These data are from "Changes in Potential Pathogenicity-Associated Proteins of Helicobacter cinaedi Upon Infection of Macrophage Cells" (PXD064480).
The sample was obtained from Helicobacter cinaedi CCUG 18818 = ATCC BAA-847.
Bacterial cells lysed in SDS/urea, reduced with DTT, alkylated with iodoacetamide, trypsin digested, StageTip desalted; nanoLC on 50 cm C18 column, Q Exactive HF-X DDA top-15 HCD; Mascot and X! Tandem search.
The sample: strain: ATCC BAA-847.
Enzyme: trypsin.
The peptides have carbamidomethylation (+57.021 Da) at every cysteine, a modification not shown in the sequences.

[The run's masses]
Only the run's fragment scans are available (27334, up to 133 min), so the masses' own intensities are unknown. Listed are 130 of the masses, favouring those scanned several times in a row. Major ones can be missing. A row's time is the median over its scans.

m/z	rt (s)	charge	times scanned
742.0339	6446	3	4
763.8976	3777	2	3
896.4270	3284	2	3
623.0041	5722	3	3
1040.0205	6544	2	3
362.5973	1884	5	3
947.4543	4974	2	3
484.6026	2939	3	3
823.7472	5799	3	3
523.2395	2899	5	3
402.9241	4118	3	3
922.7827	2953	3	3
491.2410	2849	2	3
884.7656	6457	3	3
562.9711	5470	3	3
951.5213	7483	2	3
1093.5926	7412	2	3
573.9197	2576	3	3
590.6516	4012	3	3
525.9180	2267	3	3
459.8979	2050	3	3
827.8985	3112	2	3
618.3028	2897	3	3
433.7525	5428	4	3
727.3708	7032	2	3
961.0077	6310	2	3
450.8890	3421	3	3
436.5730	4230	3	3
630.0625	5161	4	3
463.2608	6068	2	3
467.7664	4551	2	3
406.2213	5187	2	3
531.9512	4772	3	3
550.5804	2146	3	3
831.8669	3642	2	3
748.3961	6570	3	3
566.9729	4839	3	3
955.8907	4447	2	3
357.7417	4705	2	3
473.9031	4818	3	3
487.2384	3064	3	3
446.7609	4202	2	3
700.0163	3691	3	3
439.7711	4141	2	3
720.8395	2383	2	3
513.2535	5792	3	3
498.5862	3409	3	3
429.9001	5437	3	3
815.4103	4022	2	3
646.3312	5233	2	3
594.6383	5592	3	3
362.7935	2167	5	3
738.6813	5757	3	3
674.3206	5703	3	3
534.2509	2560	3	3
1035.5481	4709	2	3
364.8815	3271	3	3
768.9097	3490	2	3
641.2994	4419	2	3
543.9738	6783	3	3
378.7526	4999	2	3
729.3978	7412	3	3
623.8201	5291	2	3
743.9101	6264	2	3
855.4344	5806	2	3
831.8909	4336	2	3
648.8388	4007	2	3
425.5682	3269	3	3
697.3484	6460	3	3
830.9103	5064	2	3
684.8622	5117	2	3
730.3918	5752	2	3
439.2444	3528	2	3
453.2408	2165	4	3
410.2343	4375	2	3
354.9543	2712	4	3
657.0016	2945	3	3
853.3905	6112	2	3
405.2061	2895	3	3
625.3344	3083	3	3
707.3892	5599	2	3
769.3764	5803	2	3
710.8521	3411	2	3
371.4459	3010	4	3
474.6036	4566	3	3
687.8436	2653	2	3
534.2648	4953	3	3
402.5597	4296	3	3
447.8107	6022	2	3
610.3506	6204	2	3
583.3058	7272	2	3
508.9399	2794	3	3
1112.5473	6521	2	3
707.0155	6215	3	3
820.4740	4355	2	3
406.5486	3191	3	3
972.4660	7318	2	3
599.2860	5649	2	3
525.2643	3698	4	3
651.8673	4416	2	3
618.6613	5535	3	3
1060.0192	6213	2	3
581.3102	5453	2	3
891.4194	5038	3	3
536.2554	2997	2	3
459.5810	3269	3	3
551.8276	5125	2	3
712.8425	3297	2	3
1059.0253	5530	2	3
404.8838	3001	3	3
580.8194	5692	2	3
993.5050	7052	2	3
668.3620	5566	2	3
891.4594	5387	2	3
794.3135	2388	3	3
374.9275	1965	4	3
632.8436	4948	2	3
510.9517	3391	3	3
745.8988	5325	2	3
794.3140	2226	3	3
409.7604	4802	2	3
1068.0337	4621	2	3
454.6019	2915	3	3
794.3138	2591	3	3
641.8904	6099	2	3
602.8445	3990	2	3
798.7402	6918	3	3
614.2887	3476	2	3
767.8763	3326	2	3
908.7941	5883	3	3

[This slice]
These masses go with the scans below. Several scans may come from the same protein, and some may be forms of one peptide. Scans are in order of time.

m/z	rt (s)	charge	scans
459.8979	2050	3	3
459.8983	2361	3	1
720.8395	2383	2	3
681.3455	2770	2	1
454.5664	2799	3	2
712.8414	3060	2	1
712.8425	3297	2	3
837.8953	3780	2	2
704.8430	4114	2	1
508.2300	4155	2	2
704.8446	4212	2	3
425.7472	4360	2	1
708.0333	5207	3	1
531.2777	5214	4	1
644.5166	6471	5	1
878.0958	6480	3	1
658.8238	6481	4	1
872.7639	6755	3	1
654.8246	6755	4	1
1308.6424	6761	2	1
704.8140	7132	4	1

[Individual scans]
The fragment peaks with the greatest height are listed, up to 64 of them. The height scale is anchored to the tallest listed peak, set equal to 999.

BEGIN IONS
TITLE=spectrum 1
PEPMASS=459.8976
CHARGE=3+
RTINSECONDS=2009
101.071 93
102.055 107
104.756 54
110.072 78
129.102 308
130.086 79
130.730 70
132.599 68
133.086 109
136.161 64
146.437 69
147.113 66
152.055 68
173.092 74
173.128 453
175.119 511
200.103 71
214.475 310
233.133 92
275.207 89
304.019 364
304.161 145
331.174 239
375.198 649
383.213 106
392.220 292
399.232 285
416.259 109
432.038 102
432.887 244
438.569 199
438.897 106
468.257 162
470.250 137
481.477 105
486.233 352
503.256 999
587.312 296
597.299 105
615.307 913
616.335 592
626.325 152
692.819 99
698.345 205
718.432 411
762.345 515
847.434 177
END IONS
ID: RLESEM[+15.9949]IQAER
How sure: 99%
Peaks accounted for: [(101.071, "immonium Q"), (102.055, "immonium E"), (175.119, "y(1)"), (200.103, "internal QA"), (304.161, "y(2)"), (375.198, "y(3)"), (399.232, "b(3)"), (468.257, "b(4)-18"), (486.233, "y(4)-17"), (503.256, "y(4)"), (587.312, "a(5)"), (597.299, "b(5)-18"), (615.307, "b(5)"), (616.335, "y(5)"), (698.345, "b(6)-64"), (762.345, "b(6)")]

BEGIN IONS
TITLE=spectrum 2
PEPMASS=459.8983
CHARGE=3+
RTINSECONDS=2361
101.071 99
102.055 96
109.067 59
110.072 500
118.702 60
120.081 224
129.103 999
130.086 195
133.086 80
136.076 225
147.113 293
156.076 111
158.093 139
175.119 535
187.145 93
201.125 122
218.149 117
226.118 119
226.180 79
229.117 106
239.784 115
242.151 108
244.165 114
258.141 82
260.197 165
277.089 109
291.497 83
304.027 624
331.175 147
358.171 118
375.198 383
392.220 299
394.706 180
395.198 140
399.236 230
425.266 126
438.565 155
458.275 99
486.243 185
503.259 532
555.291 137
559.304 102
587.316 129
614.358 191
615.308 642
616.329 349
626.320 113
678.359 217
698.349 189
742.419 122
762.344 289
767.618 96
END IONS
Same precursor as scan 1, but 6 min later. The peaks in common include that scan's b(3), b(5), b(6), y(1), y(3) and y(4).
ID: RLESEM[+15.9949]IQAER
How sure: 99%
Peaks accounted for: [(101.071, "immonium Q"), (102.055, "immonium E"), (158.093, "y(1)-17"), (175.119, "y(1)"), (358.171, "y(3)-17"), (375.198, "y(3)"), (399.236, "b(3)"), (438.565, "p-64^3+"), (503.259, "y(4)"), (587.316, "a(5)"), (615.308, "b(5)"), (698.349, "b(6)-64"), (762.344, "b(6)")]

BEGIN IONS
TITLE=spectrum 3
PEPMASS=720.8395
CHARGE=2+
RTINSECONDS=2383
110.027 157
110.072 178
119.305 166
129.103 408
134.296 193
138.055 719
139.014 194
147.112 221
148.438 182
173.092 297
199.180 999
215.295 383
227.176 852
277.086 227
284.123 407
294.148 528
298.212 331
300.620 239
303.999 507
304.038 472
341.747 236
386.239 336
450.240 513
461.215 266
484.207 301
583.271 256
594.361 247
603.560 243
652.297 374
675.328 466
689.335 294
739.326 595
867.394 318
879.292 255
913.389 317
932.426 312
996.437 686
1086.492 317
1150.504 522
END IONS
ID: ILAM[+15.9949]EQSSDGVM[+15.9949]K
How sure: 99%
Peaks accounted for: [(129.103, "y(1)-18"), (147.112, "y(1)"), (199.180, "a(2)"), (227.176, "b(2)"), (294.148, "y(2)"), (298.212, "b(3)"), (386.239, "y(4)-64"), (450.240, "y(4)"), (652.297, "y(6)"), (675.328, "y(7)-64"), (739.326, "y(7)"), (867.394, "y(8)"), (932.426, "y(9)-64"), (996.437, "y(9)"), (1150.504, "y(11)-64")]

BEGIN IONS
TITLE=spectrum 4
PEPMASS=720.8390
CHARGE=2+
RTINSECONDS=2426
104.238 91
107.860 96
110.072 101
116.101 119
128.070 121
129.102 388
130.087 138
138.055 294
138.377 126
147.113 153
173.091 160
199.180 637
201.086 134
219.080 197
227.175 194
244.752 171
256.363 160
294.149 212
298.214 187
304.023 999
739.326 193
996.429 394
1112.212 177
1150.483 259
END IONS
The same precursor as scan 3. The peaks in common include scan 3's b(2), b(3), y(1), y(2), y(7) and y(9).
ID: ILAM[+15.9949]EQSSDGVM[+15.9949]K
How sure: 99%
Peaks accounted for: [(129.102, "y(1)-18"), (130.087, "y(1)-17"), (147.113, "y(1)"), (199.180, "a(2)"), (227.175, "b(2)"), (294.149, "y(2)"), (298.214, "b(3)"), (739.326, "y(7)"), (996.429, "y(9)")]

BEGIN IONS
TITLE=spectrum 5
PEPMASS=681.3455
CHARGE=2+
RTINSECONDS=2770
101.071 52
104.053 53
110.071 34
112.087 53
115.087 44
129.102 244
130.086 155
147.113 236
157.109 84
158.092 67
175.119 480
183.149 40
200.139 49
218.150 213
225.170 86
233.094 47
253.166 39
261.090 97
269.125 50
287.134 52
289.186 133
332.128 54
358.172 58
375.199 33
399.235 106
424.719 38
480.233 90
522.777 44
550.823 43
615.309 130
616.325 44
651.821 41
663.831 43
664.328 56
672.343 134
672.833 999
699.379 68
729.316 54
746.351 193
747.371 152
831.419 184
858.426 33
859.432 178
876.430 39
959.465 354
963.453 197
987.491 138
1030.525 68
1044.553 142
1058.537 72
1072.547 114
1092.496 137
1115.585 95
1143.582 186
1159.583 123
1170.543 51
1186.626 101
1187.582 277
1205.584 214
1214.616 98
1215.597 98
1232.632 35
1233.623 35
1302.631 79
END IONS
Relative to scan 1, the neutral mass is about 15.99 Da lighter. Recurring here: that scan's b(3), b(5), y(1) and y(3). Shifted by that mass: scan 1's b(6) to 746.351.
ID: RLESEMIQAER
How sure: 99%
Peaks accounted for: [(101.071, "immonium Q"), (104.053, "immonium M"), (112.087, "immonium R-17"), (157.109, "y(1)-18"), (158.092, "y(1)-17"), (175.119, "y(1)"), (253.166, "b(2)-17"), (287.134, "y(2)-17"), (358.172, "y(3)-17"), (375.199, "y(3)"), (399.235, "b(3)"), (615.309, "b(5)"), (672.343, "p-18^2+"), (672.833, "p-17^2+"), (729.316, "b(6)-17"), (746.351, "b(6)"), (859.432, "b(7)"), (876.430, "y(7)"), (963.453, "y(8)"), (987.491, "b(8)"), (1058.537, "b(9)"), (1092.496, "y(9)"), (1159.583, "a(10)"), (1170.543, "b(10)-17"), (1187.582, "b(10)"), (1205.584, "y(10)")]
Likely interfering peptide: MEALRTEQIAAK/2 at m/z 680.87, with y(1) 147.113, y(2) 218.150, b(2) 261.090, y(3) 289.186, b(3) 332.128, b(8) 959.465, b(9) 1072.547, b(10) 1143.582, b(11) 1214.616

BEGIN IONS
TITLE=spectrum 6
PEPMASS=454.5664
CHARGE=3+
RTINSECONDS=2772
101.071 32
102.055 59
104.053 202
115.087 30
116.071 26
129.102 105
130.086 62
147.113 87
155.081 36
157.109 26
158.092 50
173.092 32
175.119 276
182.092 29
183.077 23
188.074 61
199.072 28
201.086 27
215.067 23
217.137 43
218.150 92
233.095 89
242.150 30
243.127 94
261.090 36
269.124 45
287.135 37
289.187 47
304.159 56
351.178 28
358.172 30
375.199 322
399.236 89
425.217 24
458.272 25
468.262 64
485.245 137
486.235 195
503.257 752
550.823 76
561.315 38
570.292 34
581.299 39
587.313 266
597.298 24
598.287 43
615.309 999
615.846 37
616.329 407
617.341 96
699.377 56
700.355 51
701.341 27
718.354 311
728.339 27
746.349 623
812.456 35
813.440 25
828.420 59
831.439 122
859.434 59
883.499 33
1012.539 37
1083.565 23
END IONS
Same neutral mass as scan 5, at another charge and at about the same time. Recurring here: scan 5's b(3), b(5), b(6), b(7), y(1) and y(3).
ID: RLESEMIQAER
How sure: 99%
Peaks accounted for: [(101.071, "immonium Q"), (102.055, "immonium E"), (104.053, "immonium M"), (157.109, "y(1)-18"), (158.092, "y(1)-17"), (173.092, "internal AE-28"), (175.119, "y(1)"), (183.077, "internal AE-18"), (201.086, "internal AE"), (233.095, "internal EM-28"), (242.150, "internal IQ"), (243.127, "y(4)-18^2+"), (261.090, "internal EM"), (287.135, "y(2)-17"), (304.159, "y(2)"), (358.172, "y(3)-17"), (375.199, "y(3)"), (399.236, "b(3)"), (485.245, "y(4)-18"), (486.235, "y(4)-17"), (503.257, "y(4)"), (587.313, "a(5)"), (597.298, "b(5)-18"), (598.287, "b(5)-17"), (615.309, "b(5)"), (718.354, "a(6)"), (728.339, "b(6)-18"), (746.349, "b(6)"), (831.439, "a(7)"), (859.434, "b(7)")]

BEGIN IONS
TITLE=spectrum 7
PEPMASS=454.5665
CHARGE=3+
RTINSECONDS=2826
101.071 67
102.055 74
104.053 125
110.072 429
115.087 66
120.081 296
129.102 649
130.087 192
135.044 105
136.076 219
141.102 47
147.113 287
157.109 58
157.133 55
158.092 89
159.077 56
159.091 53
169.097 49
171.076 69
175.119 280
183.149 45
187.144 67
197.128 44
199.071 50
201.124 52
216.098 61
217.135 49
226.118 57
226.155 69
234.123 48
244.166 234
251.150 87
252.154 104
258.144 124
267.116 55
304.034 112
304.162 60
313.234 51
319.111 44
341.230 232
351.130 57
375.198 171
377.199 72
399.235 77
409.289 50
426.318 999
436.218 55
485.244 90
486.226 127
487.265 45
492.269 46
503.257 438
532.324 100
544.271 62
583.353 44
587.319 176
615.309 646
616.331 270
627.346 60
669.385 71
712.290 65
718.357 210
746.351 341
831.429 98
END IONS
Same precursor as scan 6. Shared peaks include that scan's b(3), b(5), b(6), y(1), y(2), y(3) and y(4).
ID: RLESEMIQAER
How sure: 99%
Peaks accounted for: [(101.071, "immonium Q"), (102.055, "immonium E"), (104.053, "immonium M"), (157.109, "y(1)-18"), (158.092, "y(1)-17"), (175.119, "y(1)"), (304.162, "y(2)"), (375.198, "y(3)"), (399.235, "b(3)"), (485.244, "y(4)-18"), (486.226, "y(4)-17"), (503.257, "y(4)"), (615.309, "b(5)"), (718.357, "a(6)"), (746.351, "b(6)")]

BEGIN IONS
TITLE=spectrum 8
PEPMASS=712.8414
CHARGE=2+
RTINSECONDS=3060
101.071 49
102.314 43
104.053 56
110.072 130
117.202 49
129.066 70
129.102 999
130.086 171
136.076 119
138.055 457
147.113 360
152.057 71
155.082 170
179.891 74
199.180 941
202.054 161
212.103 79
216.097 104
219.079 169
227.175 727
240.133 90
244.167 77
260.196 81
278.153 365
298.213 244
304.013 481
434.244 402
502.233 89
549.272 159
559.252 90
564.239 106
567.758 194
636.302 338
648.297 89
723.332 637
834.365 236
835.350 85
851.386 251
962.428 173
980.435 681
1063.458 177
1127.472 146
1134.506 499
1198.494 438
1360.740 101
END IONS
Relative to scan 4, this peptide measures about 16.00 Da lighter. The peaks in common include that scan's b(2), b(3) and y(1). Shifted by that mass: scan 4's y(2) to 278.153, y(7) to 723.332, y(9) to 980.435.
ID: ILAM[+15.9949]EQSSDGVMK
How sure: 99%
Peaks accounted for: [(101.071, "immonium Q"), (104.053, "immonium M"), (129.102, "y(1)-18"), (130.086, "y(1)-17"), (147.113, "y(1)"), (199.180, "a(2)"), (216.097, "internal QS"), (219.079, "internal AM[+15.9949]"), (227.175, "b(2)"), (278.153, "y(2)"), (298.213, "b(3)"), (434.244, "y(4)"), (549.272, "y(5)"), (564.239, "y(10)^2+"), (636.302, "y(6)"), (723.332, "y(7)"), (834.365, "y(8)-17"), (851.386, "y(8)"), (962.428, "y(9)-18"), (980.435, "y(9)"), (1127.472, "y(10)"), (1134.506, "y(11)-64")]

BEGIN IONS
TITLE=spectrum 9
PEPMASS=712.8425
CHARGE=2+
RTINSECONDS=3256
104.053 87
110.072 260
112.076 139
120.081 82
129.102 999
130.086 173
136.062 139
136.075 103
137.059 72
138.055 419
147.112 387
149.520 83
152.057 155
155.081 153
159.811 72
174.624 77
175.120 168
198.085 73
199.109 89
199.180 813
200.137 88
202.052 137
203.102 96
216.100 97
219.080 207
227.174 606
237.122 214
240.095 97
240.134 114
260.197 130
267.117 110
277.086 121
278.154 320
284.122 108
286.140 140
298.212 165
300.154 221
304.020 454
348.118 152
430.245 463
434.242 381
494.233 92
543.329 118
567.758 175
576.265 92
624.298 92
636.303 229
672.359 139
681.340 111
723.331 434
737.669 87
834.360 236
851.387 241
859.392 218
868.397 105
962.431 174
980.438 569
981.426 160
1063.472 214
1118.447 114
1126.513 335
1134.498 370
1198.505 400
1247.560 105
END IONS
Same precursor as scan 8, but 3 min later. The peaks in common include scan 8's b(3), y(1), y(2), y(4), y(6), y(7), y(8) and y(9).
ID: ILAM[+15.9949]EQSSDGVMK
How sure: 99%
Peaks accounted for: [(104.053, "immonium M"), (129.102, "y(1)-18"), (130.086, "y(1)-17"), (147.112, "y(1)"), (199.180, "a(2)"), (227.174, "b(2)"), (278.154, "y(2)"), (298.212, "b(3)"), (434.242, "y(4)"), (636.303, "y(6)"), (723.331, "y(7)"), (834.360, "y(8)-17"), (851.387, "y(8)"), (859.392, "b(8)-17"), (962.431, "y(9)-18"), (980.438, "y(9)"), (1063.472, "y(10)-64"), (1198.505, "y(11)")]

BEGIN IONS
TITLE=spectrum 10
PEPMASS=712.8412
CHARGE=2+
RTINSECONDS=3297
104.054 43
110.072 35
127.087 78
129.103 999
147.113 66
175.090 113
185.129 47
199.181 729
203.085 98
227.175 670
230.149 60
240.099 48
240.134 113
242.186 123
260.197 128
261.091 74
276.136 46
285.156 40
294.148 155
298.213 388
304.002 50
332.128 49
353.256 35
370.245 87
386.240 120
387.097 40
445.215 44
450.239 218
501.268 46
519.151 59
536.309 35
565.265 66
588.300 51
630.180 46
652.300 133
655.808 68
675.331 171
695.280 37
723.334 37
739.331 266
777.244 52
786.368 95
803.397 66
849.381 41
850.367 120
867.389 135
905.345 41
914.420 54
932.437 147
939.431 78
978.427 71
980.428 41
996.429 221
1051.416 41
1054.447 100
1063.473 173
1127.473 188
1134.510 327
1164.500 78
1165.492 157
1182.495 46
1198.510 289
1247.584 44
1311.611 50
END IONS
The same precursor as scan 8, but 4 min later. A modification may sit on another residue here, which would move the fragments between the two sites. The peaks in common include scan 8's b(2), b(3), y(1) and y(10).
ID: ILAMEQSSDGVM[+15.9949]K
How sure: 99%
Peaks accounted for: [(104.054, "immonium M"), (129.103, "y(1)-18"), (147.113, "y(1)"), (175.090, "internal AM-28"), (185.129, "internal LA"), (199.181, "a(2)"), (203.085, "internal AM"), (227.175, "b(2)"), (230.149, "y(2)-64"), (261.091, "internal ME"), (276.136, "y(2)-18"), (294.148, "y(2)"), (298.213, "b(3)"), (332.128, "internal AME"), (386.240, "y(4)-64"), (445.215, "internal LAME"), (450.239, "y(4)"), (501.268, "y(5)-64"), (565.265, "y(5)"), (588.300, "y(6)-64"), (652.300, "y(6)"), (675.331, "y(7)-64"), (739.331, "y(7)"), (849.381, "y(8)-18"), (850.367, "y(8)-17"), (867.389, "y(8)"), (932.437, "y(9)-64"), (978.427, "y(9)-18"), (996.429, "y(9)"), (1063.473, "y(10)-64"), (1127.473, "y(10)"), (1134.510, "y(11)-64"), (1198.510, "y(11)")]

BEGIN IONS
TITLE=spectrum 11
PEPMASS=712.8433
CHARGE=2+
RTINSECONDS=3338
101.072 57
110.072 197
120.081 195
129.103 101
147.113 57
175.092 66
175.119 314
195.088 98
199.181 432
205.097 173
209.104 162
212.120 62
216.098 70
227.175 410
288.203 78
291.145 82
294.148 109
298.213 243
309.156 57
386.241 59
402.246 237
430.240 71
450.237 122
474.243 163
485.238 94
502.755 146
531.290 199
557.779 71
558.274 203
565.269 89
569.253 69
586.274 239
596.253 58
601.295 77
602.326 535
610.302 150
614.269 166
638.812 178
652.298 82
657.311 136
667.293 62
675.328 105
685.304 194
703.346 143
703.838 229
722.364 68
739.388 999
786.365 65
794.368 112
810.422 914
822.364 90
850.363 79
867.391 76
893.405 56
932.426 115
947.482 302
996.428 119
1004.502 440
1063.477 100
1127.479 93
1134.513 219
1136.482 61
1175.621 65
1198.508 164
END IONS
Same precursor as scan 9. A modification may sit on another residue here, which would move the fragments between the two sites. The peaks in common include that scan's b(2), b(3), y(1) and y(11).
ID: ILAMEQSSDGVM[+15.9949]K
How sure: 99%
Peaks accounted for: [(101.072, "immonium Q"), (129.103, "y(1)-18"), (147.113, "y(1)"), (199.181, "a(2)"), (227.175, "b(2)"), (294.148, "y(2)"), (298.213, "b(3)"), (386.241, "y(4)-64"), (450.237, "y(4)"), (565.269, "y(5)"), (652.298, "y(6)"), (675.328, "y(7)-64"), (703.838, "p-18^2+"), (850.363, "y(8)-17"), (867.391, "y(8)"), (932.426, "y(9)-64"), (996.428, "y(9)"), (1063.477, "y(10)-64"), (1127.479, "y(10)"), (1134.513, "y(11)-64"), (1198.508, "y(11)")]

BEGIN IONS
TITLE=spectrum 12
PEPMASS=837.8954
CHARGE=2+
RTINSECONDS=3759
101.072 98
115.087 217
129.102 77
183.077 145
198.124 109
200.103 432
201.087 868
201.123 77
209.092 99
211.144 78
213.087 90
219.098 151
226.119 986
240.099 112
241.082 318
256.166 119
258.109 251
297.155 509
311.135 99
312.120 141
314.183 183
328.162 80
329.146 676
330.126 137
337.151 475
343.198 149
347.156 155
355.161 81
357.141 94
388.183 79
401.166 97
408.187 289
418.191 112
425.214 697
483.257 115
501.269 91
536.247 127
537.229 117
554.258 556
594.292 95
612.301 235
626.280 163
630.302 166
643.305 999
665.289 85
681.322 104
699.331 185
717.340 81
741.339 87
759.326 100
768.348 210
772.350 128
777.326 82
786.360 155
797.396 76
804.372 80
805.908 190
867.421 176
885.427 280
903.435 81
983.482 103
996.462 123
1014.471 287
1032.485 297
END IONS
ID: AALSGTESSVEPQAQEA
How sure: 99%
Peaks accounted for: [(101.072, "immonium Q"), (115.087, "a(2)"), (198.124, "internal PQ-28"), (200.103, "internal QA"), (201.087, "y(2)-18"), (201.123, "internal LS"), (219.098, "y(2)"), (226.119, "internal PQ"), (240.099, "internal QE-18"), (256.166, "b(3)"), (258.109, "internal QE"), (297.155, "internal PQA"), (328.162, "internal QAQ"), (329.146, "y(3)-18"), (330.126, "y(3)-17"), (337.151, "internal EPQ-18"), (343.198, "b(4)"), (347.156, "y(3)"), (355.161, "internal EPQ"), (401.166, "y(4)-17"), (418.191, "y(4)"), (425.214, "internal PQAQ"), (483.257, "b(6)-18"), (501.269, "b(6)"), (554.258, "internal PQAQE"), (612.301, "b(7)-18"), (626.280, "y(6)-17"), (630.302, "b(7)"), (643.305, "y(6)"), (699.331, "b(8)-18"), (717.340, "b(8)"), (772.350, "y(7)"), (786.360, "b(9)-18"), (804.372, "b(9)"), (885.427, "b(10)-18"), (903.435, "b(10)"), (1014.471, "b(11)-18"), (1032.485, "b(11)")]

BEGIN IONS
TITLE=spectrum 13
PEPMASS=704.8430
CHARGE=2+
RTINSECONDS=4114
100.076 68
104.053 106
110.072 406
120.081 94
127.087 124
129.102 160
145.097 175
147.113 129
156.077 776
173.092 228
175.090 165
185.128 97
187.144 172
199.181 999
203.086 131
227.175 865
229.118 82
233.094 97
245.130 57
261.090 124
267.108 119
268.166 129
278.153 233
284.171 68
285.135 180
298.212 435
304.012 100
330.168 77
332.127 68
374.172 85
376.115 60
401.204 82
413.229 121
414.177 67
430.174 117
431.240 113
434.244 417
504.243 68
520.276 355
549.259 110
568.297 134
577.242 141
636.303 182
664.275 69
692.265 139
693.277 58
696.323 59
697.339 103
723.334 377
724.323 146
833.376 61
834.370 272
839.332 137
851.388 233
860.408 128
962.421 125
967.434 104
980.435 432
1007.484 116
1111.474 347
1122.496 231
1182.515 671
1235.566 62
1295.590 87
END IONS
Compared with scan 10, the neutral mass is about 16.00 Da lighter. The peaks in common include that scan's b(2), b(3) and y(1). Moved by the same mass: that scan's y(2) to 278.153, y(4) to 434.244, y(6) to 636.303, y(7) to 723.334, y(8) to 851.388.
ID: ILAMEQSSDGVMK
How sure: 99%
Peaks accounted for: [(104.053, "immonium M"), (129.102, "y(1)-18"), (147.113, "y(1)"), (175.090, "internal AM-28"), (185.128, "internal LA"), (199.181, "a(2)"), (203.086, "internal AM"), (227.175, "b(2)"), (233.094, "internal ME-28"), (261.090, "internal ME"), (278.153, "y(2)"), (298.212, "b(3)"), (332.127, "internal AME"), (434.244, "y(4)"), (636.303, "y(6)"), (696.323, "p-17^2+"), (723.334, "y(7)"), (833.376, "y(8)-18"), (834.370, "y(8)-17"), (851.388, "y(8)"), (860.408, "b(8)"), (962.421, "y(9)-18"), (980.435, "y(9)"), (1111.474, "y(10)"), (1182.515, "y(11)"), (1295.590, "y(12)")]

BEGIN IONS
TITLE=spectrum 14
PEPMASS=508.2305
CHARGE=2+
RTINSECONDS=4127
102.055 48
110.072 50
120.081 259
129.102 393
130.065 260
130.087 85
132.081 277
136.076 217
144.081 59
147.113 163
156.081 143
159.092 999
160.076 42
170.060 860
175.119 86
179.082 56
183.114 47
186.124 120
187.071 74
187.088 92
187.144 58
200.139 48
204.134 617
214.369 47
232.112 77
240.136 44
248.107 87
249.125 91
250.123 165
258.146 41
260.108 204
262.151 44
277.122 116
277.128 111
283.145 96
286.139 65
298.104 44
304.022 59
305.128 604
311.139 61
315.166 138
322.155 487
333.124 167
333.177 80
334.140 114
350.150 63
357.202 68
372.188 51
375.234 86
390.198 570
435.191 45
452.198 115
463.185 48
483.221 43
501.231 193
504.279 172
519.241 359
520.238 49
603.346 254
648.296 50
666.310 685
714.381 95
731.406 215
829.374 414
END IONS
ID: WYFEGEGK
How sure: 99%
Peaks accounted for: [(102.055, "immonium E"), (120.081, "immonium F"), (129.102, "y(1)-18"), (130.087, "y(1)-17"), (136.076, "immonium Y"), (147.113, "y(1)"), (159.092, "immonium W"), (186.124, "y(2)-18"), (187.071, "internal EG"), (187.088, "y(4)-17^2+"), (204.134, "y(2)"), (283.145, "internal YF-28"), (311.139, "internal YF"), (315.166, "y(3)-18"), (322.155, "a(2)"), (333.177, "y(3)"), (334.140, "internal FEG"), (350.150, "b(2)"), (372.188, "y(4)-18"), (390.198, "y(4)"), (463.185, "internal FEGE"), (501.231, "y(5)-18"), (519.241, "y(5)"), (648.296, "y(6)-18"), (666.310, "y(6)"), (829.374, "y(7)")]

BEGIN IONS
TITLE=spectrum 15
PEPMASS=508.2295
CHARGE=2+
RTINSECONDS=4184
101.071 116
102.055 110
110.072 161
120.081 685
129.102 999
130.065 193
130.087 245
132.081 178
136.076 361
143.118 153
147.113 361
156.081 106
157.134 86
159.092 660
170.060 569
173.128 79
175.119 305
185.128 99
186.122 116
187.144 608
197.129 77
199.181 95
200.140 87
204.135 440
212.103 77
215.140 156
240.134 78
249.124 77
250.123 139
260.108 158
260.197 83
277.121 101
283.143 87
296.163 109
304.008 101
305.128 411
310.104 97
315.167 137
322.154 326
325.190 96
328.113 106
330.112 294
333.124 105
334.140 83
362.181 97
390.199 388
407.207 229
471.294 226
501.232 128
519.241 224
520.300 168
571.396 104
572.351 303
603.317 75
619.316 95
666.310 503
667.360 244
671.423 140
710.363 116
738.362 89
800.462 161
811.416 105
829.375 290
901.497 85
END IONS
The same precursor as scan 14. Shared peaks include that scan's y(1), y(2), y(4), y(5), y(6) and y(7).
ID: WYFEGEGK
How sure: 99%
Peaks accounted for: [(102.055, "immonium E"), (120.081, "immonium F"), (129.102, "y(1)-18"), (130.087, "y(1)-17"), (136.076, "immonium Y"), (147.113, "y(1)"), (159.092, "immonium W"), (186.122, "y(2)-18"), (204.135, "y(2)"), (315.167, "y(3)-18"), (322.154, "a(2)"), (334.140, "internal FEG"), (390.199, "y(4)"), (501.232, "y(5)-18"), (519.241, "y(5)"), (666.310, "y(6)"), (829.375, "y(7)")]

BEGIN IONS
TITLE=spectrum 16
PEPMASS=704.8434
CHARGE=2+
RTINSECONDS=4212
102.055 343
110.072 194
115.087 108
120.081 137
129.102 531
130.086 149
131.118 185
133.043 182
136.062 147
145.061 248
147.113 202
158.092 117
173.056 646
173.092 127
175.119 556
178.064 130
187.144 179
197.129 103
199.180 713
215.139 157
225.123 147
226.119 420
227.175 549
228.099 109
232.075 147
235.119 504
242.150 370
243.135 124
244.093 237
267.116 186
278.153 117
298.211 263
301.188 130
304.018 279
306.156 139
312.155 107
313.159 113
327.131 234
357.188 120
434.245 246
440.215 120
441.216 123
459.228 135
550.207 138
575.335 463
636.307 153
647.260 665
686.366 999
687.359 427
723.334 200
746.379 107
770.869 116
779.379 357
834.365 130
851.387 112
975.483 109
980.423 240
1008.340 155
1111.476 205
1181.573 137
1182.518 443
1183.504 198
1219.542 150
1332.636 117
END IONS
Same precursor as scan 13, but 2 min later. Recurring here: scan 13's y(2), y(4), y(6), y(7), y(8), y(9), y(10) and y(11).
ID: ILAMEQSSDGVMK
How sure: 99%
Peaks accounted for: [(102.055, "immonium E"), (129.102, "y(1)-18"), (130.086, "y(1)-17"), (147.113, "y(1)"), (199.180, "a(2)"), (227.175, "b(2)"), (278.153, "y(2)"), (298.211, "b(3)"), (434.245, "y(4)"), (636.307, "y(6)"), (686.366, "b(6)"), (723.334, "y(7)"), (834.365, "y(8)-17"), (851.387, "y(8)"), (980.423, "y(9)"), (1111.476, "y(10)"), (1182.518, "y(11)")]

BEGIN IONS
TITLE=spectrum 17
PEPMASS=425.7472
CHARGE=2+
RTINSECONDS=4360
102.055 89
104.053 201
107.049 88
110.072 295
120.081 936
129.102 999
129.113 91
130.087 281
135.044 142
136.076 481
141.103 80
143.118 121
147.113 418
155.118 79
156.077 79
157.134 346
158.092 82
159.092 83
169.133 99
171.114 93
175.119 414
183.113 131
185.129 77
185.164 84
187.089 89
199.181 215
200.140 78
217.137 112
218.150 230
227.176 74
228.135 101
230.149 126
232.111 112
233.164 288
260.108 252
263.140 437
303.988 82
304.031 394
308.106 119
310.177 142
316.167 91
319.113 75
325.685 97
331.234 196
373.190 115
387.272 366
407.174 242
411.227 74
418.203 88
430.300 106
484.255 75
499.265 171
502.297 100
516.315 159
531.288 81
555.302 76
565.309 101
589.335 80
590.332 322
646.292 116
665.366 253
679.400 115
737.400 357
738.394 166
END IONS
ID: IFCVLAK
How sure: 98%
Peaks accounted for: [(120.081, "immonium F"), (129.102, "y(1)-18"), (130.087, "y(1)-17"), (147.113, "y(1)"), (200.140, "y(2)-18"), (218.150, "y(2)"), (233.164, "a(2)"), (331.234, "y(3)"), (373.190, "internal CVL"), (407.174, "internal FCV"), (430.300, "y(4)"), (590.332, "y(5)"), (737.400, "y(6)")]

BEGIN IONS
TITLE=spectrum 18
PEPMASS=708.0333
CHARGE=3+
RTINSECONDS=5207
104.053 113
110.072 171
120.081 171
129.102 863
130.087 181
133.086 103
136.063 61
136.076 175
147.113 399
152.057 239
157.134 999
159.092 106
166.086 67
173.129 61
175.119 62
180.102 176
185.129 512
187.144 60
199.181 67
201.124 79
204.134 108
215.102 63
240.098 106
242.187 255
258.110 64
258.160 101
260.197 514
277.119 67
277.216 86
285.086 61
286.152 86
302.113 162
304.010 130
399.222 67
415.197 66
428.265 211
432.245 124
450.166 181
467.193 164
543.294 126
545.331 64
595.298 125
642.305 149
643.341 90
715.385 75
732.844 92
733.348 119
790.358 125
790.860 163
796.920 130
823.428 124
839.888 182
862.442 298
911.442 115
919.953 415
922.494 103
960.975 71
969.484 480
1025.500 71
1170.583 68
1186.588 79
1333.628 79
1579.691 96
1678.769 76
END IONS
ID: AIVDMYNEKREEVLGDIK
How sure: 99%
Peaks accounted for: [(104.053, "immonium M"), (129.102, "y(1)-18"), (130.087, "y(1)-17"), (136.076, "immonium Y"), (147.113, "y(1)"), (157.134, "a(2)"), (185.129, "b(2)"), (215.102, "internal VD"), (242.187, "y(2)-18"), (260.197, "y(2)"), (286.152, "internal RE"), (399.222, "b(4)"), (415.197, "internal REE"), (432.245, "y(4)"), (545.331, "y(5)"), (715.385, "y(12)^2+"), (796.920, "y(13)^2+"), (862.442, "y(14)^2+"), (911.442, "y(15)-17^2+"), (919.953, "y(15)^2+"), (960.975, "y(16)-17^2+"), (969.484, "y(16)^2+")]

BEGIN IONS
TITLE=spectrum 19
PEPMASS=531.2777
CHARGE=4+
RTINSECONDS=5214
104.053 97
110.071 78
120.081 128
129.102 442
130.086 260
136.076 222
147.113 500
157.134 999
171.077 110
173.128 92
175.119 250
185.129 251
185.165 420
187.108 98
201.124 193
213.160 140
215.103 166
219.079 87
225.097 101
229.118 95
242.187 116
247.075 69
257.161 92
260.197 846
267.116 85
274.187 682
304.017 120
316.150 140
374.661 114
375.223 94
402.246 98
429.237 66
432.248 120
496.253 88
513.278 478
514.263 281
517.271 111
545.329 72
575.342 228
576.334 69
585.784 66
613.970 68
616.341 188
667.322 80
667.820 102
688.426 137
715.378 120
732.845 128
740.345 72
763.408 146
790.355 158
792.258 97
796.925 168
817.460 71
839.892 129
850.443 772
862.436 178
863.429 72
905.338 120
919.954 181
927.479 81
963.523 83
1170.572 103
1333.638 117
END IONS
Same neutral mass as scan 18, at another charge and at about the same time. Recurring here: scan 18's y(1), y(2), y(4), y(5), y(12)^2+, y(13)^2+, y(14)^2+ and y(15)^2+.
ID: AIVDMYNEKREEVLGDIK
How sure: 99%
Peaks accounted for: [(104.053, "immonium M"), (129.102, "y(1)-18"), (130.086, "y(1)-17"), (136.076, "immonium Y"), (147.113, "y(1)"), (157.134, "a(2)"), (185.129, "b(2)"), (242.187, "y(2)-18"), (260.197, "y(2)"), (375.223, "y(3)"), (432.248, "y(4)"), (514.263, "internal REEV"), (545.329, "y(5)"), (715.378, "y(12)^2+"), (796.925, "y(13)^2+"), (862.436, "y(14)^2+"), (919.954, "y(15)^2+")]

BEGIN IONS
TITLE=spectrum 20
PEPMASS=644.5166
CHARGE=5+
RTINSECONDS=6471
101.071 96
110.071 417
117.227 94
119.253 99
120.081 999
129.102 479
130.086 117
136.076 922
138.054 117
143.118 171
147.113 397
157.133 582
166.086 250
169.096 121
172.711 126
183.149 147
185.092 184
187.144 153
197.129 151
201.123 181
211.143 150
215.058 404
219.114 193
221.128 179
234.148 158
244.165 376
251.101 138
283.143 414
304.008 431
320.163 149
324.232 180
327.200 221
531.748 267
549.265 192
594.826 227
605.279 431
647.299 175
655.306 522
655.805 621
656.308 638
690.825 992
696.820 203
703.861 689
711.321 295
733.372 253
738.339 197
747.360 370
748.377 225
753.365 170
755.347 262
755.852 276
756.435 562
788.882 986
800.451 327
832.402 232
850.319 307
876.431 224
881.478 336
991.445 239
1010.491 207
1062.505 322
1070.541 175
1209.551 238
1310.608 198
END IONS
ID: ALDAFHMGVHTEAITLAQTFADEKQSCPK at M+2
How sure: 90%
Peaks accounted for: [(101.071, "immonium Q"), (110.071, "immonium H"), (120.081, "immonium F"), (129.102, "y(1)-18"), (130.086, "y(1)-17"), (147.113, "y(1)"), (157.133, "a(2)"), (219.114, "internal AF"), (244.165, "y(2)"), (531.748, "y(9)^2+"), (605.279, "y(10)^2+"), (647.299, "y(11)-17^2+"), (655.306, "b(12)^2+"), (655.805, "y(11)^2+"), (656.308, "y(11)^2+ M+1"), (690.825, "b(13)^2+"), (711.321, "y(12)-17^2+"), (747.360, "b(14)^2+"), (755.347, "y(13)^2+"), (755.852, "y(13)^2+ M+1"), (788.882, "b(15)-18^2+"), (876.431, "y(7)"), (991.445, "y(8)"), (1010.491, "y(18)-17^2+"), (1062.505, "y(9)"), (1209.551, "y(10)"), (1310.608, "y(11)")]

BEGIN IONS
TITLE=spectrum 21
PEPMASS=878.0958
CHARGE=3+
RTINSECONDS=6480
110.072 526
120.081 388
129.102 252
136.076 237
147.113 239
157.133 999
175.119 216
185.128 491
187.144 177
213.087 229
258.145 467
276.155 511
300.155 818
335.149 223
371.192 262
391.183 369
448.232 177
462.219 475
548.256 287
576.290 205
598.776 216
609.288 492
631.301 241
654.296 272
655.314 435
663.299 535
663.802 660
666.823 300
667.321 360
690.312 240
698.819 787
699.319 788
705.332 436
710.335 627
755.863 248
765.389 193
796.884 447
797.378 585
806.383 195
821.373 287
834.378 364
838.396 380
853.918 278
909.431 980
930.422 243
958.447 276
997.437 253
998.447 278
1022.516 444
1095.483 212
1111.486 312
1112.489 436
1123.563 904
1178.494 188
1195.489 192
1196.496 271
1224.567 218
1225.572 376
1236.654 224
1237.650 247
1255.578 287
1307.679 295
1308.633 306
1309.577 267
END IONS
ID: ALDAFHM[+15.9949]GVHTEAITLAQTFADEK
How sure: 99%
Peaks accounted for: [(110.072, "immonium H"), (120.081, "immonium F"), (129.102, "y(1)-18"), (147.113, "y(1)"), (157.133, "a(2)"), (185.128, "b(2)"), (258.145, "y(2)-18"), (276.155, "y(2)"), (300.155, "b(3)"), (371.192, "b(4)"), (391.183, "y(3)"), (462.219, "y(4)"), (548.256, "b(10)^2+"), (598.776, "b(11)^2+"), (609.288, "y(5)"), (654.296, "b(12)-18^2+"), (655.314, "b(6)"), (663.299, "b(12)^2+"), (663.802, "b(12)^2+ M+1"), (698.819, "b(13)^2+"), (699.319, "b(13)^2+ M+1"), (710.335, "y(6)"), (796.884, "b(15)-18^2+"), (821.373, "y(7)-17"), (838.396, "y(7)"), (909.431, "y(8)"), (958.447, "b(9)"), (1022.516, "y(9)"), (1123.563, "y(10)"), (1224.567, "y(22)^2+"), (1236.654, "y(11)"), (1237.650, "y(11) M+1"), (1307.679, "y(12)")]
Likely interfering peptide: ETEFYTSHEALVLNYEEQLCR/3 at m/z 877.74, with y(1) 175.119, y(2) 335.149, y(3) 448.232, y(4) 576.290, y(5) 705.332, y(6) 834.378, y(7) 997.437, y(8) 1111.486, b(10) 1195.489

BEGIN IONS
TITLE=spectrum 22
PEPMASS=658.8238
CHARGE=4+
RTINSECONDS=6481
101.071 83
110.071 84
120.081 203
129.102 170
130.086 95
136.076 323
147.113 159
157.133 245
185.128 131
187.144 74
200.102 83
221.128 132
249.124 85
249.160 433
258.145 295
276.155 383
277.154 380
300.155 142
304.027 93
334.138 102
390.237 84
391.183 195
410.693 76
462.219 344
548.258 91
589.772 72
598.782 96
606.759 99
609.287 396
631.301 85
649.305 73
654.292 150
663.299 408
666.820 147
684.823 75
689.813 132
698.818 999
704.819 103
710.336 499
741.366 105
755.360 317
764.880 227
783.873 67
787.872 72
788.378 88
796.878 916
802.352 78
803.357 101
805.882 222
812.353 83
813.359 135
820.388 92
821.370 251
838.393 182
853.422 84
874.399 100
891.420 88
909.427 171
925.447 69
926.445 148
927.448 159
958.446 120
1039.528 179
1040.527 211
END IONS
Same neutral mass as scan 21, at another charge and at about the same time. Shared peaks include scan 21's y(1), y(2), y(3), y(4), y(5), y(6), y(7) and y(8).
ID: ALDAFHM[+15.9949]GVHTEAITLAQTFADEK
How sure: 99%
Peaks accounted for: [(101.071, "immonium Q"), (110.071, "immonium H"), (120.081, "immonium F"), (129.102, "y(1)-18"), (130.086, "y(1)-17"), (147.113, "y(1)"), (157.133, "a(2)"), (185.128, "b(2)"), (200.102, "internal AQ"), (221.128, "internal TF-28"), (249.124, "internal TF"), (258.145, "y(2)-18"), (276.155, "y(2)"), (300.155, "b(3)"), (334.138, "internal DAF"), (391.183, "y(3)"), (410.693, "y(7)-18^2+"), (462.219, "y(4)"), (548.258, "b(10)^2+"), (589.772, "b(11)-18^2+"), (598.782, "b(11)^2+"), (609.287, "y(5)"), (654.292, "b(12)-18^2+"), (663.299, "b(12)^2+"), (689.813, "b(13)-18^2+"), (698.818, "b(13)^2+"), (710.336, "y(6)"), (755.360, "b(14)^2+"), (796.878, "b(15)-18^2+"), (802.352, "b(7)"), (805.882, "b(15)^2+"), (820.388, "y(7)-18"), (821.370, "y(7)-17"), (838.393, "y(7)"), (853.422, "b(16)-18^2+"), (891.420, "y(8)-18"), (909.427, "y(8)"), (958.446, "b(9)")]

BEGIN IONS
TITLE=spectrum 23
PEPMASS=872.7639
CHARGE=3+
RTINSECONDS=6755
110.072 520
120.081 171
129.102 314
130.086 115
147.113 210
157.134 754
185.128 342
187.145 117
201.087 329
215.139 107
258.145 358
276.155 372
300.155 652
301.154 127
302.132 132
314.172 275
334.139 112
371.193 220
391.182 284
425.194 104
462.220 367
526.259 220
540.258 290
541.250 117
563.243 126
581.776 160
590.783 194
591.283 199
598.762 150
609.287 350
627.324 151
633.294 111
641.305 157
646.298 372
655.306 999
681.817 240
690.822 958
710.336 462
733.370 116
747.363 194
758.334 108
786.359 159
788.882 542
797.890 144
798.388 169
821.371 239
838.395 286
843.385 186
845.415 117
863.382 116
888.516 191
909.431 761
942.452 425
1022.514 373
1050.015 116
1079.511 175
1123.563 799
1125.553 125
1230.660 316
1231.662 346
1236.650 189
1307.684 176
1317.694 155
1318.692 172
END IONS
Compared with scan 21, this peptide measures about 16.00 Da lighter. Shared peaks include that scan's y(5), y(6), y(7), y(8), y(9), y(10), y(11) and y(12). Shifted by that mass, divided by the ion's charge: scan 21's b(9) to 942.452, b(10)^2+ to 540.258, b(11)^2+ to 590.783, b(12)^2+ to 655.306, b(13)^2+ to 690.822.
ID: ALDAFHMGVHTEAITLAQTFADEK
How sure: 99%
Peaks accounted for: [(110.072, "immonium H"), (120.081, "immonium F"), (129.102, "y(1)-18"), (130.086, "y(1)-17"), (147.113, "y(1)"), (157.134, "a(2)"), (185.128, "b(2)"), (187.145, "internal IT-28"), (201.087, "internal EA"), (215.139, "internal IT"), (258.145, "y(2)-18"), (276.155, "y(2)"), (300.155, "b(3)"), (302.132, "internal TEA"), (314.172, "internal EAI"), (334.139, "internal DAF"), (371.193, "b(4)"), (391.182, "y(3)"), (425.194, "internal HMGV"), (462.220, "y(4)"), (540.258, "b(10)^2+"), (581.776, "b(11)-18^2+"), (590.783, "b(11)^2+"), (591.283, "y(5)-18"), (609.287, "y(5)"), (646.298, "b(12)-18^2+"), (655.306, "b(12)^2+"), (681.817, "b(13)-18^2+"), (690.822, "b(13)^2+"), (710.336, "y(6)"), (747.363, "b(14)^2+"), (786.359, "b(7)"), (788.882, "b(15)-18^2+"), (797.890, "b(15)^2+"), (798.388, "b(15)^2+ M+1"), (821.371, "y(7)-17"), (838.395, "y(7)"), (843.385, "b(8)"), (909.431, "y(8)"), (942.452, "b(9)"), (1022.514, "y(9)"), (1050.015, "y(19)^2+"), (1079.511, "b(10)"), (1123.563, "y(10)"), (1236.650, "y(11)"), (1307.684, "y(12)")]

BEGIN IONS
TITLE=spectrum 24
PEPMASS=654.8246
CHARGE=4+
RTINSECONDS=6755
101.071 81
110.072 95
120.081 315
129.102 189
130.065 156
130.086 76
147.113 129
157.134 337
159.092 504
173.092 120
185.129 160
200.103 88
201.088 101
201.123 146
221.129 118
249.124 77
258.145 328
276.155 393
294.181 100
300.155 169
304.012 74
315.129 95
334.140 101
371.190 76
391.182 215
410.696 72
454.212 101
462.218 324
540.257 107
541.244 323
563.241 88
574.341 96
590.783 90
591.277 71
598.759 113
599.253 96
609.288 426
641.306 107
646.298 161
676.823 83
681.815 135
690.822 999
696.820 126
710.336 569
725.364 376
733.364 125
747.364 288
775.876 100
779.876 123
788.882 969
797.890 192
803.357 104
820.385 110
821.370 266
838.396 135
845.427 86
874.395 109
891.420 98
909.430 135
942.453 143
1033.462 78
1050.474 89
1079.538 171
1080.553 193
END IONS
Same neutral mass as scan 23, at another charge and at about the same time. The peaks in common include scan 23's y(1), y(2), y(3), y(4), y(5), y(6), y(7) and y(8).
ID: ALDAFHMGVHTEAITLAQTFADEK
How sure: 99%
Peaks accounted for: [(101.071, "immonium Q"), (110.072, "immonium H"), (120.081, "immonium F"), (129.102, "y(1)-18"), (130.086, "y(1)-17"), (147.113, "y(1)"), (157.134, "a(2)"), (173.092, "internal EA-28"), (185.129, "b(2)"), (200.103, "internal AQ"), (201.088, "internal EA"), (221.129, "internal TF-28"), (249.124, "internal TF"), (258.145, "y(2)-18"), (276.155, "y(2)"), (300.155, "b(3)"), (334.140, "internal DAF"), (371.190, "b(4)"), (391.182, "y(3)"), (410.696, "y(7)-18^2+"), (462.218, "y(4)"), (540.257, "b(10)^2+"), (590.783, "b(11)^2+"), (591.277, "y(5)-18"), (609.288, "y(5)"), (646.298, "b(12)-18^2+"), (681.815, "b(13)-18^2+"), (690.822, "b(13)^2+"), (710.336, "y(6)"), (747.364, "b(14)^2+"), (788.882, "b(15)-18^2+"), (797.890, "b(15)^2+"), (820.385, "y(7)-18"), (821.370, "y(7)-17"), (838.396, "y(7)"), (845.427, "b(16)-18^2+"), (891.420, "y(8)-18"), (909.430, "y(8)"), (942.453, "b(9)")]

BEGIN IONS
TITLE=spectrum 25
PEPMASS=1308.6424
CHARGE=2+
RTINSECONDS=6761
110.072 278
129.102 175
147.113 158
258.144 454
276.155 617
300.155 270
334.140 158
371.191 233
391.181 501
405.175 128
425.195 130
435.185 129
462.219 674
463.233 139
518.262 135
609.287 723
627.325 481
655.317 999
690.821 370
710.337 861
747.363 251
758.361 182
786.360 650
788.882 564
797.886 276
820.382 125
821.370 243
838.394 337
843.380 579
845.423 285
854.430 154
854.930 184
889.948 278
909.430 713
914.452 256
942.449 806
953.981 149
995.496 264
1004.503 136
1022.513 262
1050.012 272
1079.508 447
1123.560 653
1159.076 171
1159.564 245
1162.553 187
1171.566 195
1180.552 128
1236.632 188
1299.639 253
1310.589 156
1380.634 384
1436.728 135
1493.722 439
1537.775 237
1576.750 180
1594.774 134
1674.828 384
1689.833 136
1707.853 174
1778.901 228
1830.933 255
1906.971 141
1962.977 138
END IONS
Same neutral mass as scan 23, at another charge and at about the same time. The peaks in common include that scan's y(4), y(5), y(6), y(7), y(8), y(9), y(10) and y(19)^2+.
ID: ALDAFHMGVHTEAITLAQTFADEK
How sure: 99%
Peaks accounted for: [(110.072, "immonium H"), (129.102, "y(1)-18"), (147.113, "y(1)"), (258.144, "y(2)-18"), (276.155, "y(2)"), (300.155, "b(3)"), (334.140, "internal DAF"), (371.191, "b(4)"), (391.181, "y(3)"), (425.195, "internal HMGV"), (435.185, "internal TFAD"), (462.219, "y(4)"), (518.262, "b(5)"), (609.287, "y(5)"), (627.325, "a(6)"), (655.317, "b(6)"), (690.821, "b(13)^2+"), (710.337, "y(6)"), (747.363, "b(14)^2+"), (758.361, "a(7)"), (786.360, "b(7)"), (788.882, "b(15)-18^2+"), (797.886, "b(15)^2+"), (820.382, "y(7)-18"), (821.370, "y(7)-17"), (838.394, "y(7)"), (843.380, "b(8)"), (845.423, "b(16)-18^2+"), (854.430, "b(16)^2+"), (854.930, "b(16)^2+ M+1"), (889.948, "b(17)^2+"), (909.430, "y(8)"), (914.452, "a(9)"), (942.449, "b(9)"), (953.981, "b(18)^2+"), (995.496, "b(19)-18^2+"), (1004.503, "b(19)^2+"), (1022.513, "y(9)"), (1050.012, "y(19)^2+"), (1079.508, "b(10)"), (1123.560, "y(10)"), (1159.076, "y(21)^2+"), (1162.553, "b(11)-18"), (1180.552, "b(11)"), (1299.639, "p-18^2+"), (1380.634, "b(13)"), (1436.728, "y(13)"), (1493.722, "b(14)"), (1537.775, "y(14)"), (1576.750, "b(15)-18"), (1594.774, "b(15)"), (1674.828, "y(15)"), (1689.833, "b(16)-18"), (1707.853, "b(16)"), (1778.901, "b(17)"), (1830.933, "y(17)")]

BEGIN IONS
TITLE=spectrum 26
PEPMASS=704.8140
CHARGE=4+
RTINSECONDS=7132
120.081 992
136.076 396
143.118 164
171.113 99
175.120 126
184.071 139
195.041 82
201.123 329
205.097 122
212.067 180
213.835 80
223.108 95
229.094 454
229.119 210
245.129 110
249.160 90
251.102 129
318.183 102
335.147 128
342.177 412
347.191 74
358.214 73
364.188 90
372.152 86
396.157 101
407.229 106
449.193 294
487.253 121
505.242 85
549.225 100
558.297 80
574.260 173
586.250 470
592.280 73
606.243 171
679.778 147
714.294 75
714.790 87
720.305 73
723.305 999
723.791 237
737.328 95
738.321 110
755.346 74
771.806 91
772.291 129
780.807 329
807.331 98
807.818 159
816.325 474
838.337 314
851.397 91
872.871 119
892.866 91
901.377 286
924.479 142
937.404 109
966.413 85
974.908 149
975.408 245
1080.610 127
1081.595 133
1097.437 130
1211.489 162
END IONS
ID: NNLYSYIFGLADSFNCVDHHNCR
How sure: 99%
Peaks accounted for: [(120.081, "immonium F"), (136.076, "immonium Y"), (143.118, "internal GL-28"), (171.113, "internal GL"), (175.120, "y(1)"), (205.097, "internal FG"), (212.067, "b(2)-17"), (223.108, "internal YS-28"), (229.094, "b(2)"), (251.102, "internal YS"), (318.183, "internal IFG"), (335.147, "y(2)"), (342.177, "b(3)"), (364.188, "internal LYS"), (449.193, "y(3)"), (505.242, "b(4)"), (549.225, "y(8)^2+"), (574.260, "b(5)-18"), (586.250, "y(4)"), (592.280, "b(5)"), (606.243, "y(9)^2+"), (679.778, "y(10)^2+"), (714.294, "y(11)-18^2+"), (714.790, "y(11)-17^2+"), (723.305, "y(5)"), (737.328, "b(6)-18"), (738.321, "b(6)-17"), (755.346, "b(6)"), (771.806, "y(12)-18^2+"), (772.291, "y(12)-17^2+"), (780.807, "y(12)^2+"), (807.331, "y(13)-18^2+"), (807.818, "y(13)-17^2+"), (816.325, "y(13)^2+"), (838.337, "y(6)"), (851.397, "b(7)-17"), (872.871, "y(14)^2+"), (892.866, "y(15)-17^2+"), (901.377, "y(15)^2+"), (937.404, "y(7)"), (966.413, "y(16)-17^2+"), (974.908, "y(16)^2+"), (975.408, "y(16)^2+ M+1"), (1097.437, "y(8)"), (1211.489, "y(9)")]

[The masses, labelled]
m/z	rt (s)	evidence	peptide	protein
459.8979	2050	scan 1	RLESEM[+15.9949]IQAER	Hemolysin secretion protein (A0AAI8MNZ3)
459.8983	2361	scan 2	RLESEM[+15.9949]IQAER	Hemolysin secretion protein (A0AAI8MNZ3)
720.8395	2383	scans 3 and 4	ILAM[+15.9949]EQSSDGVM[+15.9949]K	Hemolysin secretion protein (A0AAI8MNZ3)
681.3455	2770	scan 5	RLESEMIQAER	Hemolysin secretion protein (A0AAI8MNZ3)
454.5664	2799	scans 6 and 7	RLESEMIQAER	Hemolysin secretion protein (A0AAI8MNZ3)
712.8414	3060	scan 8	ILAM[+15.9949]EQSSDGVMK	Hemolysin secretion protein (A0AAI8MNZ3)
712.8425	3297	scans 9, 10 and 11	ILAMEQSSDGVM[+15.9949]K	Hemolysin secretion protein (A0AAI8MNZ3)
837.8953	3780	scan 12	AALSGTESSVEPQAQEA	Hemolysin secretion protein (A0AAI8MNZ3)
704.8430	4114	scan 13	ILAMEQSSDGVMK	Hemolysin secretion protein (A0AAI8MNZ3)
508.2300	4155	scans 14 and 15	WYFEGEGK	Hemolysin secretion protein (A0AAI8MNZ3)
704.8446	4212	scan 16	ILAMEQSSDGVMK	Hemolysin secretion protein (A0AAI8MNZ3)
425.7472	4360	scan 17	IFCVLAK	Hemolysin secretion protein (A0AAI8MNZ3)
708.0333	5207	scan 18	AIVDMYNEKREEVLGDIK	Hemolysin secretion protein (A0AAI8MNZ3)
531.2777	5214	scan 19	AIVDMYNEKREEVLGDIK	Hemolysin secretion protein (A0AAI8MNZ3)
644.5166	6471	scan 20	ALDAFHMGVHTEAITLAQTFADEKQSCPK at M+2	Hemolysin secretion protein (A0AAI8MNZ3)
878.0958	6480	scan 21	ALDAFHM[+15.9949]GVHTEAITLAQTFADEK	Hemolysin secretion protein (A0AAI8MNZ3)
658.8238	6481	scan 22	ALDAFHM[+15.9949]GVHTEAITLAQTFADEK	Hemolysin secretion protein (A0AAI8MNZ3)
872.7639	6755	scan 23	ALDAFHMGVHTEAITLAQTFADEK	Hemolysin secretion protein (A0AAI8MNZ3)
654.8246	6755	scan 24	ALDAFHMGVHTEAITLAQTFADEK	Hemolysin secretion protein (A0AAI8MNZ3)
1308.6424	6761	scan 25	ALDAFHMGVHTEAITLAQTFADEK	Hemolysin secretion protein (A0AAI8MNZ3)
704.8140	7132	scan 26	NNLYSYIFGLADSFNCVDHHNCR	Hemolysin secretion protein (A0AAI8MNZ3)

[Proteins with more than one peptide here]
- Scans 1, 2, 3, 4, 5, 6, 7, 8, 9, 10, 11, 12, 13, 14, 15, 16, 17, 18, 19, 20, 21, 22, 23, 24, 25 and 26: 9 peptides of Hemolysin secretion protein (HCBAA847_2012, A0AAI8MNZ3). These scans cover residues 307-313, 321-343, 347-354, 365-393, 400-441 and 444-460 of its 460 residues.